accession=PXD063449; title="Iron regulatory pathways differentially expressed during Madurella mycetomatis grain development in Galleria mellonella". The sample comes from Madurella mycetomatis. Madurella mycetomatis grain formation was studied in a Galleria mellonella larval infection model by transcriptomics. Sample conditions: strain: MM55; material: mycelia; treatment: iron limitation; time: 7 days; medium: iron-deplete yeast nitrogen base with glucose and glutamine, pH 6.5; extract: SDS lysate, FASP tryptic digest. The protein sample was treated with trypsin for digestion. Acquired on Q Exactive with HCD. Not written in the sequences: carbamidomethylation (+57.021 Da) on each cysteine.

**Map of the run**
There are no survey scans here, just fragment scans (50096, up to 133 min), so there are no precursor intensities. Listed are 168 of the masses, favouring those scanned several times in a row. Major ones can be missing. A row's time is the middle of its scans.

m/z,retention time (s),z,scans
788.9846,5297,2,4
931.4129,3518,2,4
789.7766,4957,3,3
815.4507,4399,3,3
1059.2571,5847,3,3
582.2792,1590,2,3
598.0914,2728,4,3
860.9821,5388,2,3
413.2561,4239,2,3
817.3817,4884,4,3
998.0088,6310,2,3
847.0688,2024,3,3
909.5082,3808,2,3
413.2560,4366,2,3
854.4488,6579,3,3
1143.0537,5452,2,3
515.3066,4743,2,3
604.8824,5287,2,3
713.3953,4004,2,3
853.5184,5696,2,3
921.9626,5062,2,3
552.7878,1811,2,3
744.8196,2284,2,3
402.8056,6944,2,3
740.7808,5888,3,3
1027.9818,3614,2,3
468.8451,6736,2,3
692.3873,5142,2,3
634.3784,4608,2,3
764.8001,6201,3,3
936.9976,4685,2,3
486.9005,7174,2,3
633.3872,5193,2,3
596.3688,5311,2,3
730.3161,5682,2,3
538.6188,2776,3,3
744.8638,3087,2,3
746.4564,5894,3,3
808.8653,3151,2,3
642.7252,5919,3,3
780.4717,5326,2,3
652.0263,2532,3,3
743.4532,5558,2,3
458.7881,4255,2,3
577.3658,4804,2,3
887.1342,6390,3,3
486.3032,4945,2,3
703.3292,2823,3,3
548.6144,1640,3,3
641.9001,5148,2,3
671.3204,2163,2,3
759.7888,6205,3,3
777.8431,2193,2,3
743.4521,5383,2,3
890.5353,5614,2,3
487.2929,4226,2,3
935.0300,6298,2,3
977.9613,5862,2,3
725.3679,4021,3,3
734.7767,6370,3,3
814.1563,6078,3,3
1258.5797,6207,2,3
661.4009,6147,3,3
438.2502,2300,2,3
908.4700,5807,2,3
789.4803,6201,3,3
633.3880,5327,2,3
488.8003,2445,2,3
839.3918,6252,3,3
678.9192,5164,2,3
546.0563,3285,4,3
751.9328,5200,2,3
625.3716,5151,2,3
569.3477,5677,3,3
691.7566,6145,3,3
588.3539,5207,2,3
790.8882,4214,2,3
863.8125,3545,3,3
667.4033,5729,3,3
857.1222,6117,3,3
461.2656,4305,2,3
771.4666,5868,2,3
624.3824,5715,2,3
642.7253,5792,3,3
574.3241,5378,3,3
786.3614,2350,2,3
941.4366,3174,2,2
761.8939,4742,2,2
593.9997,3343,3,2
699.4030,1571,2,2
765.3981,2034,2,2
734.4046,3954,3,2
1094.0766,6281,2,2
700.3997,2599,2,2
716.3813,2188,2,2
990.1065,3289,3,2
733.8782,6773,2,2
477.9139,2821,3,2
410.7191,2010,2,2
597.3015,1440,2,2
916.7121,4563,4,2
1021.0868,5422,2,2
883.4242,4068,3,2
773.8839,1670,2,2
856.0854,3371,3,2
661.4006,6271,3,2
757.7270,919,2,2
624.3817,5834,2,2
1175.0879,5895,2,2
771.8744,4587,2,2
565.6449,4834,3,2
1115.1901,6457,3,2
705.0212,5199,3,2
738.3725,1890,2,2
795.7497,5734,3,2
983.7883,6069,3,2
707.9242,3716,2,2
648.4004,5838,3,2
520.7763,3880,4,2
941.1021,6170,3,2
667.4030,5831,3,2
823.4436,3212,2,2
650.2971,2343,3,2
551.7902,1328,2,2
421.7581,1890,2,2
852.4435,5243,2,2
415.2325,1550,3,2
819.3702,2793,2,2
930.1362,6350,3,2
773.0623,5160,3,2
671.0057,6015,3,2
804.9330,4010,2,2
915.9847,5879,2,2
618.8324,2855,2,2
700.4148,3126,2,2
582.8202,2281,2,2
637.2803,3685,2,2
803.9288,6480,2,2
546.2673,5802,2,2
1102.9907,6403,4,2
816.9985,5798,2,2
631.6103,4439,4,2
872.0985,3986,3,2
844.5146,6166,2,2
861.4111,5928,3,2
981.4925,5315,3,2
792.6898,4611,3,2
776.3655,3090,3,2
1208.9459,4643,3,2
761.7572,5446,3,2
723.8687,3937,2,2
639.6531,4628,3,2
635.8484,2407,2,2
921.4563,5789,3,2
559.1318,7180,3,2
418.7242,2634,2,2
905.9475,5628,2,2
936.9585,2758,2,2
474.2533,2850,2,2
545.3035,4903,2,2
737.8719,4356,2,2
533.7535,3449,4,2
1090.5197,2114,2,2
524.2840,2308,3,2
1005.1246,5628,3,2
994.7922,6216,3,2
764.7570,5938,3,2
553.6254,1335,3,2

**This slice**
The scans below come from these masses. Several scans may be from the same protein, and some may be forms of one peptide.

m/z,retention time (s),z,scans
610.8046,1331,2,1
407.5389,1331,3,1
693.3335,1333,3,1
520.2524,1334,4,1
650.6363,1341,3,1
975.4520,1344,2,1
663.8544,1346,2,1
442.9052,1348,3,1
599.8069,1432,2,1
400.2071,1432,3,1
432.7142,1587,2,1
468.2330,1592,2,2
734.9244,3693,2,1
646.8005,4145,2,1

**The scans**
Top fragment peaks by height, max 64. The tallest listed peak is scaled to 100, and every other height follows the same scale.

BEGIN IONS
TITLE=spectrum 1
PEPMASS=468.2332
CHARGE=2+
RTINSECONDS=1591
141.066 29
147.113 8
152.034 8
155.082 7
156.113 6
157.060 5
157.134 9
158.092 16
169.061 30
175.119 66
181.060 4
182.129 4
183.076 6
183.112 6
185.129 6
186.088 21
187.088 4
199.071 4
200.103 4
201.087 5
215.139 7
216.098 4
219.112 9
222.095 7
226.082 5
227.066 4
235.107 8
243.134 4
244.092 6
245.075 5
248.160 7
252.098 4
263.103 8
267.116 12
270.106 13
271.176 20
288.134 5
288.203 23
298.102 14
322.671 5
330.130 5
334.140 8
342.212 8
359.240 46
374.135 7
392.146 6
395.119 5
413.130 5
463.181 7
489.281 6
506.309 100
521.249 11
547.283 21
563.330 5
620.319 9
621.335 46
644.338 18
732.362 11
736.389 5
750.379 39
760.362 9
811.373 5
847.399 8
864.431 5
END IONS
What it could be: {"ANEDFAIR": "99%"}
Protein: ATPase inhibitor, mitochondrial (MMYC01_205051, A0A175W386)
Peak annotations: 175.119 [y1], 288.203 [y2], 359.240 [y3], 506.309 [y4], 621.335 [y5], 750.379 [y6], 186.088 [b2], 271.176 [y2-NH3], 342.212 [y3-NH3], 489.281 [y4-NH3], 732.362 [y6-H2O], 847.399 [y7-NH3], 169.061 [b2-NH3], 298.102 [b3-NH3], 413.130 [b4-NH3], 158.092 [a2], 157.134 [AI-CO internal], 185.129 [AI internal], 216.098 [NE-CO internal], 219.112 [FA internal], 226.082 [NE-H2O internal], 227.066 [ED-H2O internal], 235.107 [DF-CO internal], 244.092 [NE internal], 245.075 [ED internal], 263.103 [DF internal], 334.140 [DFA internal], 374.135 [EDF-H2O internal], 392.146 [EDF internal], 463.181 [EDFA internal]

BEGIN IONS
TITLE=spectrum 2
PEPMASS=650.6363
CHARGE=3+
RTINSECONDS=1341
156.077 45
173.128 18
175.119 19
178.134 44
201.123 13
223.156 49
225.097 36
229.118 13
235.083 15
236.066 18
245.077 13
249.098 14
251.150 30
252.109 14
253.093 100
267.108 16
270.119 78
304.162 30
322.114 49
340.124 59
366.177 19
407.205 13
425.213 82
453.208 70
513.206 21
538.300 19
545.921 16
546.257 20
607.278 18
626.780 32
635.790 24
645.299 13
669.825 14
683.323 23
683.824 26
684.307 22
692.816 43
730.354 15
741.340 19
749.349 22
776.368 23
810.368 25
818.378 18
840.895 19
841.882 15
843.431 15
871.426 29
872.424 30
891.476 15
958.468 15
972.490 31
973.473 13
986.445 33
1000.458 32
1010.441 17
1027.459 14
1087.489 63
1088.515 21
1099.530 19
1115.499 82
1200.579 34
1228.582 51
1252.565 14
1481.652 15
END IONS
What it could be: {"LSDHIDEITREQGGEHN": "99%"}
Protein: ATPase inhibitor, mitochondrial (MMYC01_205051, A0A175W386)
Peak annotations: 270.119 [y2], 513.206 [y5], 1027.459 [y9], 692.816 [y12++], 749.349 [y13++], 201.123 [b2], 453.208 [b4], 810.368 [b7], 776.368 [b14++], 840.895 [b15++], 252.109 [y2-H2O], 253.093 [y2-NH3], 1010.441 [y9-NH3], 1252.565 [y11-NH3], 626.780 [y11-NH3++], 173.128 [a2], 425.213 [a4], 322.114 [SDH-H2O internal], 340.124 [SDH internal], 366.177 [DHI internal]

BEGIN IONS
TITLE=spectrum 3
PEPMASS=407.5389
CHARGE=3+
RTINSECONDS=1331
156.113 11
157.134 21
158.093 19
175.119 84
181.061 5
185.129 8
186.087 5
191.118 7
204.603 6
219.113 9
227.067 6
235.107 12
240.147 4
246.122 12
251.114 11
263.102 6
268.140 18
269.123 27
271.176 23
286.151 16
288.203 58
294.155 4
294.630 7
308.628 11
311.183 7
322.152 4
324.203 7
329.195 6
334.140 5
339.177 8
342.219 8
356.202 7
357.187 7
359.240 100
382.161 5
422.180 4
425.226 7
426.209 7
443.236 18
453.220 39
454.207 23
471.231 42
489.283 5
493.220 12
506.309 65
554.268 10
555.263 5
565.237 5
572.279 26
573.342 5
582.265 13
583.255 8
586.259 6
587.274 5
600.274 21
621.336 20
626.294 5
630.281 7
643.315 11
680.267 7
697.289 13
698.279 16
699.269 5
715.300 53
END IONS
Against scan 1, the neutral mass is about 285.14 Da heavier. The peaks in common include scan 1's y1, y2, y3, y4 and y5. Moved by the same mass: that scan's b2 to 471.231 (b4 here).
What it could be: {"ERANEDFAIR": "99%"}
Protein: ATPase inhibitor, mitochondrial (MMYC01_205051, A0A175W386)
Peak annotations: 175.119 [y1], 288.203 [y2], 359.240 [y3], 506.309 [y4], 621.336 [y5], 286.151 [b2], 357.187 [b3], 471.231 [b4], 600.274 [b5], 715.300 [b6], 158.093 [y1-NH3], 271.176 [y2-NH3], 489.283 [y4-NH3], 268.140 [b2-H2O], 269.123 [b2-NH3], 339.177 [b3-H2O], 453.220 [b4-H2O], 454.207 [b4-NH3], 582.265 [b5-H2O], 697.289 [b6-H2O], 698.279 [b6-NH3], 329.195 [a3], 443.236 [a4], 572.279 [a5], 157.134 [AI-CO internal], 185.129 [AI internal], 186.087 [AN internal], 191.118 [FA-CO internal], 219.113 [FA internal], 235.107 [DF-CO internal], 263.102 [DF internal], 334.140 [DFA internal]

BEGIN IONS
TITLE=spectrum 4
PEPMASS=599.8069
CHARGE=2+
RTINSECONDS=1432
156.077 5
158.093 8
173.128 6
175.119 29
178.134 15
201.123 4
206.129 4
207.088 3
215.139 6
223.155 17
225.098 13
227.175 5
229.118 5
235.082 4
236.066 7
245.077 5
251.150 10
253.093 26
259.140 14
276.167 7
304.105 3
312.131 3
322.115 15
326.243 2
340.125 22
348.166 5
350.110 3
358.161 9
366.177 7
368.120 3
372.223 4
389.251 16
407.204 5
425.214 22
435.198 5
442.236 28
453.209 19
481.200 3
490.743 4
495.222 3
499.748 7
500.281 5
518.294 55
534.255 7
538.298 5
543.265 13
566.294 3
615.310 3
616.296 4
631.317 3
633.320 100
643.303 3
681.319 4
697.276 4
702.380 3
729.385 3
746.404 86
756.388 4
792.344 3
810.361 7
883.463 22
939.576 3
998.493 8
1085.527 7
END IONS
Relative to scan 2, this peptide measures about 751.29 Da lighter. Recurring here: that scan's b2, b4 and b7. Moved by the same mass: scan 2's y9 to 276.167 (y2 here).
What it could be: {"LSDHIDEITR": "99%"}
Protein: ATPase inhibitor, mitochondrial (MMYC01_205051, A0A175W386)
Peak annotations: 175.119 [y1], 276.167 [y2], 389.251 [y3], 518.294 [y4], 633.320 [y5], 746.404 [y6], 883.463 [y7], 442.236 [y7++], 998.493 [y8], 499.748 [y8++], 1085.527 [y9], 543.265 [y9++], 201.123 [b2], 453.209 [b4], 566.294 [b5], 681.319 [b6], 810.361 [b7], 158.093 [y1-NH3], 259.140 [y2-NH3], 372.223 [y3-NH3], 500.281 [y4-H2O], 615.310 [y5-H2O], 616.296 [y5-NH3], 729.385 [y6-NH3], 490.743 [y8-H2O++], 534.255 [y9-H2O++], 435.198 [b4-H2O], 173.128 [a2], 425.214 [a4], 538.298 [a5], 215.139 [IT internal], 223.155 [HI-CO internal], 225.098 [DH-CO internal], 229.118 [ID internal], 245.077 [DE internal], 251.150 [HI internal], 253.093 [DH internal], 322.115 [SDH-H2O internal], 340.125 [SDH internal], 358.161 [IDE internal], 366.177 [DHI internal], 495.222 [HIDE internal]

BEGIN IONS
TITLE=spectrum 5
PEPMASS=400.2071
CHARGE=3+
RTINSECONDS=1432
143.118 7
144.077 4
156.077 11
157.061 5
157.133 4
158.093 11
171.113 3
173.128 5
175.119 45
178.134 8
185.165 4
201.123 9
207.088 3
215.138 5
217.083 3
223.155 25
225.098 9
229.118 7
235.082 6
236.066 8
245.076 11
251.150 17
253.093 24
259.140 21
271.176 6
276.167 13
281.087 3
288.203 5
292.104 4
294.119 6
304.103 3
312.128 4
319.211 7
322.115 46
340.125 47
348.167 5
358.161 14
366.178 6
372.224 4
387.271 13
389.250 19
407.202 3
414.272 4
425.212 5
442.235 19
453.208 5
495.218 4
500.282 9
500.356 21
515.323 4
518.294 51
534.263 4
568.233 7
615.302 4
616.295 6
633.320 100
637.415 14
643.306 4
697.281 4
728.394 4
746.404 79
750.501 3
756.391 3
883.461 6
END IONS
The same neutral mass as scan 4, at another charge and at about the same time. The peaks in common include scan 4's y1, y2, y3, y4, y5, y6, y7 and y7++.
What it could be: {"LSDHIDEITR": "99%"}
Protein: ATPase inhibitor, mitochondrial (MMYC01_205051, A0A175W386)
Peak annotations: 175.119 [y1], 276.167 [y2], 389.250 [y3], 518.294 [y4], 633.320 [y5], 746.404 [y6], 883.461 [y7], 442.235 [y7++], 201.123 [b2], 453.208 [b4], 158.093 [y1-NH3], 259.140 [y2-NH3], 372.224 [y3-NH3], 500.282 [y4-H2O], 616.295 [y5-NH3], 728.394 [y6-H2O], 534.263 [y9-H2O++], 173.128 [a2], 425.212 [a4], 215.138 [IT internal], 217.083 [DE-CO internal], 223.155 [HI-CO internal], 225.098 [DH-CO internal], 229.118 [ID internal], 245.076 [DE internal], 251.150 [HI internal], 253.093 [DH internal], 322.115 [SDH-H2O internal], 340.125 [SDH internal], 358.161 [IDE internal], 366.178 [DHI internal], 495.218 [HIDE internal]

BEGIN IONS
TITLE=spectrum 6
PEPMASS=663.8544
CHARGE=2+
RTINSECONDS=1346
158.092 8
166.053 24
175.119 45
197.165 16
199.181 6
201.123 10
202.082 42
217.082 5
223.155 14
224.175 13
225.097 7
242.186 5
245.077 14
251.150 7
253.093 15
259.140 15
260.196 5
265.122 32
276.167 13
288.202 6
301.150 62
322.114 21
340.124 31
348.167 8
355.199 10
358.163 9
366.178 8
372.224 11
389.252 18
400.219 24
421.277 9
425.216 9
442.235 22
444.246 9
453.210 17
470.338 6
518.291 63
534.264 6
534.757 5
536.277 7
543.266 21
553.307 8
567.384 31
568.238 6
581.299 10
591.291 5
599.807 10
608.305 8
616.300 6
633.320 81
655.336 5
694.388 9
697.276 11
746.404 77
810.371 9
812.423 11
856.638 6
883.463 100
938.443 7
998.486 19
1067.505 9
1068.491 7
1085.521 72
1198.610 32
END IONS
Relative to scan 5, the neutral mass is about 128.09 Da heavier. Recurring here: that scan's y1, y2, y3, y4, y5, y6, y7 and y7++. Moved by the same mass: scan 5's b4 to 581.299 (b5 here).
What it could be: {"KLSDHIDEITR": "99%"}
Protein: ATPase inhibitor, mitochondrial (MMYC01_205051, A0A175W386)
Peak annotations: 175.119 [y1], 276.167 [y2], 389.252 [y3], 518.291 [y4], 633.320 [y5], 746.404 [y6], 883.463 [y7], 442.235 [y7++], 998.486 [y8], 1085.521 [y9], 543.266 [y9++], 1198.610 [y10], 599.807 [y10++], 242.186 [b2], 444.246 [b4], 581.299 [b5], 694.388 [b6], 158.092 [y1-NH3], 259.140 [y2-NH3], 372.224 [y3-NH3], 1067.505 [y9-H2O], 1068.491 [y9-NH3], 534.264 [y9-H2O++], 534.757 [y9-NH3++], 591.291 [y10-NH3++], 224.175 [b2-H2O], 553.307 [a5], 655.336 [p-NH3++], 201.123 [LS internal], 217.082 [DE-CO internal], 223.155 [HI-CO internal], 225.097 [DH-CO internal], 245.077 [DE internal], 251.150 [HI internal], 253.093 [DH internal], 322.114 [SDH-H2O internal], 340.124 [SDH internal], 358.163 [IDE internal], 366.178 [DHI internal], 453.210 [LSDH internal]

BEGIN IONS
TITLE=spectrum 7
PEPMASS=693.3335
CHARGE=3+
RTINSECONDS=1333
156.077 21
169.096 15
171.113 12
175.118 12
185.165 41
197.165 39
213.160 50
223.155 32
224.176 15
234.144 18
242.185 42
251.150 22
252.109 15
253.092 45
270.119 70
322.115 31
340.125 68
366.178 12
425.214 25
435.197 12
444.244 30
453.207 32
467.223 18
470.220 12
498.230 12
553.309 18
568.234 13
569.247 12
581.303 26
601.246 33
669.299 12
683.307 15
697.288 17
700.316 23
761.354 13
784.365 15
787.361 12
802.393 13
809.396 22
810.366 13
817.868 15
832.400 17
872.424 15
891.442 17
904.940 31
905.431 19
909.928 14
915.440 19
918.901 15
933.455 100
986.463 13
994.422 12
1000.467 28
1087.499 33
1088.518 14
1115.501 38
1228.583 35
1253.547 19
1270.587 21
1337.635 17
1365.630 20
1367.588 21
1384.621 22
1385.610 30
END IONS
Compared with scan 2, this peptide measures about 128.09 Da heavier. Shared peaks include scan 2's y2. Moved by the same mass, divided by the ion's charge: that scan's b4 to 581.303 (b5 here), b15++ to 904.940 (b16++ here).
What it could be: {"KLSDHIDEITREQGGEHN": "90%"}
Protein: ATPase inhibitor, mitochondrial (MMYC01_205051, A0A175W386)
Peak annotations: 270.119 [y2], 918.901 [y16++], 242.185 [b2], 444.244 [b4], 581.303 [b5], 904.940 [b16++], 252.109 [y2-H2O], 253.092 [y2-NH3], 1367.588 [y12-NH3], 224.176 [b2-H2O], 553.309 [a5], 322.115 [SDH-H2O internal], 340.125 [SDH internal], 366.178 [DHI internal], 453.207 [LSDH internal]

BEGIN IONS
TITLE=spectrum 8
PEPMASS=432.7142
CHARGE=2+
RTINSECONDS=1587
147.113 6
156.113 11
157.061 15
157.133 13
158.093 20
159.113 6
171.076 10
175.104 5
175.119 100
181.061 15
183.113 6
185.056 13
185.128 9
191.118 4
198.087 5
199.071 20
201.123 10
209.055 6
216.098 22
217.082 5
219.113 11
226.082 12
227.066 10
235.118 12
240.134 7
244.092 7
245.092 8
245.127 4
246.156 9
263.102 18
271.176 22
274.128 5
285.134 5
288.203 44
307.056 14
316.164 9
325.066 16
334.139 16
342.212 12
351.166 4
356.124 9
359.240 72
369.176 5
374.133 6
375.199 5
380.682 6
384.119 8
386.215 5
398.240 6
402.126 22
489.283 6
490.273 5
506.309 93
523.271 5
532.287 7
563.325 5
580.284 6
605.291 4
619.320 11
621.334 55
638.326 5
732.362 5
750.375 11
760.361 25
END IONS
Against scan 1, this peptide measures about 71.04 Da lighter. Shared peaks include scan 1's y1, y2, y3, y4, y5 and y6.
What it could be: {"NEDFAIR": "99%"}
Protein: ATPase inhibitor, mitochondrial (MMYC01_205051, A0A175W386)
Peak annotations: 175.119 [y1], 288.203 [y2], 359.240 [y3], 506.309 [y4], 621.334 [y5], 750.375 [y6], 244.092 [b2], 158.093 [y1-NH3], 271.176 [y2-NH3], 342.212 [y3-NH3], 489.283 [y4-NH3], 732.362 [y6-H2O], 226.082 [b2-H2O], 227.066 [b2-NH3], 216.098 [a2], 157.133 [AI-CO internal], 185.128 [AI internal], 191.118 [FA-CO internal], 219.113 [FA internal], 263.102 [DF internal], 334.139 [DFA internal]

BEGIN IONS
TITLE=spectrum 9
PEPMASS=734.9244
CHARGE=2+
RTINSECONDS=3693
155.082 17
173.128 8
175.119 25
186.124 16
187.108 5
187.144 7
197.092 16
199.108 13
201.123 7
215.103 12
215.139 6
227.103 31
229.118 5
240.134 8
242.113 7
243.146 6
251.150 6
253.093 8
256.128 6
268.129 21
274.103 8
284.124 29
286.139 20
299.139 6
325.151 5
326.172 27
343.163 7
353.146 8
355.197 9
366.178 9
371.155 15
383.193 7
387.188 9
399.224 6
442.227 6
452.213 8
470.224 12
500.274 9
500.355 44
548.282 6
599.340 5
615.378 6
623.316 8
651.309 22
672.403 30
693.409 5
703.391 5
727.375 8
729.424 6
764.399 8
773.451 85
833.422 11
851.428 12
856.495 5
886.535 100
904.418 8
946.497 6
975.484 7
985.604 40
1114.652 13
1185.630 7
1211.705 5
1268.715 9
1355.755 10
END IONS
What it could be: not identified

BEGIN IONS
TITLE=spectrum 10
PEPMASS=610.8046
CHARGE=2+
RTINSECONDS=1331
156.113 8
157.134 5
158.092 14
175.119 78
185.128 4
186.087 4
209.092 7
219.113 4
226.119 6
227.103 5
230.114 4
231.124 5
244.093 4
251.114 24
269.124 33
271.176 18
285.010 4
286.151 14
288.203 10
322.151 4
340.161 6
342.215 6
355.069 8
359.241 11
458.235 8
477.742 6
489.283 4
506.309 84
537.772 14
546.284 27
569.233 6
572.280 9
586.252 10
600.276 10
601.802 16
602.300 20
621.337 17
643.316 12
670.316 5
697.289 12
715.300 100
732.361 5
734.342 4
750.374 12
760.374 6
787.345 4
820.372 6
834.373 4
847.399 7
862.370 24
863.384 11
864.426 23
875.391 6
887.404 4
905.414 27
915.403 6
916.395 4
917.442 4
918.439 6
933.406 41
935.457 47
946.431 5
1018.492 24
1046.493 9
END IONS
The same neutral mass as scan 3, at another charge and at about the same time. Recurring here: that scan's b2, b5, b6, y1, y2, y3, y4 and y5.
What it could be: {"ERANEDFAIR": "99%"}
Protein: ATPase inhibitor, mitochondrial (MMYC01_205051, A0A175W386)
Peak annotations: 175.119 [y1], 288.203 [y2], 359.241 [y3], 506.309 [y4], 621.337 [y5], 750.374 [y6], 864.426 [y7], 935.457 [y8], 546.284 [y9++], 286.151 [b2], 600.276 [b5], 715.300 [b6], 862.370 [b7], 933.406 [b8], 1046.493 [b9], 158.092 [y1-NH3], 271.176 [y2-NH3], 342.215 [y3-NH3], 489.283 [y4-NH3], 732.361 [y6-H2O], 847.399 [y7-NH3], 917.442 [y8-H2O], 918.439 [y8-NH3], 537.772 [y9-NH3++], 269.124 [b2-NH3], 340.161 [b3-NH3], 697.289 [b6-H2O], 915.403 [b8-H2O], 572.280 [a5], 834.373 [a7], 905.414 [a8], 1018.492 [a9], 601.802 [p-H2O++], 157.134 [AI-CO internal], 185.128 [AI internal], 186.087 [AN internal], 219.113 [FA internal], 244.093 [NE internal], 602.300 [p-H2O++ iso1]

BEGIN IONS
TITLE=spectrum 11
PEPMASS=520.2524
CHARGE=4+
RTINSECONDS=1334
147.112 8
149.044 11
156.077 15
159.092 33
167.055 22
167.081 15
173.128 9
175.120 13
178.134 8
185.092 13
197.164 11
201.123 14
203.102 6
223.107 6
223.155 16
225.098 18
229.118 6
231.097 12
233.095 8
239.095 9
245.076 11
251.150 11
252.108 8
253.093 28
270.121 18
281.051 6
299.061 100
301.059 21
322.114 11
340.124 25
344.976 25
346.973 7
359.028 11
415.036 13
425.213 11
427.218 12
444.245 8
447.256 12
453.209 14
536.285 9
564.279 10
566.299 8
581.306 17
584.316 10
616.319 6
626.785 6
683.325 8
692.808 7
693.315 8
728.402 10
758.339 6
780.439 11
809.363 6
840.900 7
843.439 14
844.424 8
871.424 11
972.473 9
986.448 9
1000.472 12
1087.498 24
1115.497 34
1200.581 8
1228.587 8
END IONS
The same neutral mass as scan 7, in a different charge state and at about the same time. The peaks in common include scan 7's b4, b5 and y2.
What it could be: {"KLSDHIDEITREQGGEHN": "60%"}
Protein: ATPase inhibitor, mitochondrial (MMYC01_205051, A0A175W386), if the peptide is right
Peak annotations: 270.121 [y2], 692.808 [y12++], 444.245 [b4], 581.306 [b5], 252.108 [y2-H2O], 253.093 [y2-NH3], 626.785 [y11-NH3++], 809.363 [y14-NH3++], 427.218 [b4-NH3], 564.279 [b5-NH3], 693.315 [y12++ iso1]

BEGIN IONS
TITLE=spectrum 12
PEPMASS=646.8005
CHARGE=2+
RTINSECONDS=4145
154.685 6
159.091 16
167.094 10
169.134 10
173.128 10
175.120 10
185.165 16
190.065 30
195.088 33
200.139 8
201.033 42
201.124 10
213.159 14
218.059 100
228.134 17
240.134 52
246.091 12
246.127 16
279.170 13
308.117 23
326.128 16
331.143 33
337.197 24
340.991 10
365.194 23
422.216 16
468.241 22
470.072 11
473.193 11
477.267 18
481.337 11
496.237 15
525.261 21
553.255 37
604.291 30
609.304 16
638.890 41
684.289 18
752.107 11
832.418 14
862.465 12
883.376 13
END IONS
What it could be: unassigned

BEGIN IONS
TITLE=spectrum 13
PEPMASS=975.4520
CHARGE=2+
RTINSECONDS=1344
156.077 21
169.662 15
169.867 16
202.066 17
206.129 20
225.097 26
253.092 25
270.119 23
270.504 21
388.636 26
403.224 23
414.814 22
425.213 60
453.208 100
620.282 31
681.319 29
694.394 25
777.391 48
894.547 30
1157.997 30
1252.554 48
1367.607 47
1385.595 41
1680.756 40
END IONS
What it could be: {"LSDHIDEITREQGGEHN": "60%"}
Protein: ATPase inhibitor, mitochondrial (MMYC01_205051, A0A175W386), if the peptide is right
Peak annotations: 270.119 [y2], 453.208 [b4], 681.319 [b6], 1680.756 [b15], 253.092 [y2-NH3], 1252.554 [y11-NH3], 1367.607 [y12-NH3], 425.213 [a4]

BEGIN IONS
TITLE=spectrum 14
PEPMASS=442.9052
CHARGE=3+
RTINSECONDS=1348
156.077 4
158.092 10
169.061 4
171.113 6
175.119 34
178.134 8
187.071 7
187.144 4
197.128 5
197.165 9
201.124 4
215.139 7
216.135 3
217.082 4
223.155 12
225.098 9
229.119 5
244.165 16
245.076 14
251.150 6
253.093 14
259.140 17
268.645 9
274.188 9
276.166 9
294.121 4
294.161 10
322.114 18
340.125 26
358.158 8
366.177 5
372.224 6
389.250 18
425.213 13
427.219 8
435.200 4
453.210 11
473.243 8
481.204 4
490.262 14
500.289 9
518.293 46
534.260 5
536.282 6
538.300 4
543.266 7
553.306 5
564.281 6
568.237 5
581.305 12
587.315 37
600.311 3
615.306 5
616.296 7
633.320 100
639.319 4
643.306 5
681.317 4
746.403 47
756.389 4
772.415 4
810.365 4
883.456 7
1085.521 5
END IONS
Same neutral mass as scan 6, in a different charge state and at about the same time. The peaks in common include that scan's y2, y3, y4, y5, y6, y7, y9 and y9++.
What it could be: {"KLSDHIDEITR": "99%"}
Protein: ATPase inhibitor, mitochondrial (MMYC01_205051, A0A175W386)
Peak annotations: 175.119 [y1], 276.166 [y2], 389.250 [y3], 518.293 [y4], 633.320 [y5], 746.403 [y6], 883.456 [y7], 1085.521 [y9], 543.266 [y9++], 581.305 [b5], 158.092 [y1-NH3], 259.140 [y2-NH3], 372.224 [y3-NH3], 615.306 [y5-H2O], 616.296 [y5-NH3], 534.260 [y9-H2O++], 427.219 [b4-NH3], 564.281 [b5-NH3], 553.306 [a5], 187.144 [IT-CO internal], 197.128 [IT-H2O internal], 201.124 [LS internal], 215.139 [IT internal], 217.082 [DE-CO internal], 223.155 [HI-CO internal], 225.098 [DH-CO internal], 229.119 [ID internal], 245.076 [DE internal], 251.150 [HI internal], 253.093 [DH internal], 322.114 [SDH-H2O internal], 340.125 [SDH internal], 358.158 [IDE internal], 366.177 [DHI internal], 453.210 [LSDH internal], 481.204 [DHID internal]

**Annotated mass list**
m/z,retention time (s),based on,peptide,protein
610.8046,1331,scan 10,ERANEDFAIR,"ATPase inhibitor, mitochondrial (A0A175W386)"
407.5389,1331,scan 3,ERANEDFAIR,"ATPase inhibitor, mitochondrial (A0A175W386)"
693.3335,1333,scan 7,KLSDHIDEITREQGGEHN,"ATPase inhibitor, mitochondrial (A0A175W386)"
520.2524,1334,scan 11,KLSDHIDEITREQGGEHN (uncertain),"ATPase inhibitor, mitochondrial (A0A175W386), if the peptide is right"
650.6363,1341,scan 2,LSDHIDEITREQGGEHN,"ATPase inhibitor, mitochondrial (A0A175W386)"
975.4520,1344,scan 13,LSDHIDEITREQGGEHN (uncertain),"ATPase inhibitor, mitochondrial (A0A175W386), if the peptide is right"
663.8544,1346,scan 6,KLSDHIDEITR,"ATPase inhibitor, mitochondrial (A0A175W386)"
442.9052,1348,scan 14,KLSDHIDEITR,"ATPase inhibitor, mitochondrial (A0A175W386)"
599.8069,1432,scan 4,LSDHIDEITR,"ATPase inhibitor, mitochondrial (A0A175W386)"
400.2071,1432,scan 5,LSDHIDEITR,"ATPase inhibitor, mitochondrial (A0A175W386)"
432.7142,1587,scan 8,NEDFAIR,"ATPase inhibitor, mitochondrial (A0A175W386)"
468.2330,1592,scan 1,ANEDFAIR,"ATPase inhibitor, mitochondrial (A0A175W386)"
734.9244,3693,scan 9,unassigned,-
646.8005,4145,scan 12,unassigned,-

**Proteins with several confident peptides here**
- Scans 1, 2, 3, 4, 5, 6, 7, 8, 10 and 14: 7 peptides of ATPase inhibitor, mitochondrial (MMYC01_205051, A0A175W386). These scans cover residues 48-57 and 80-97 of its 97 residues. Scans 11 and 13 may belong here too.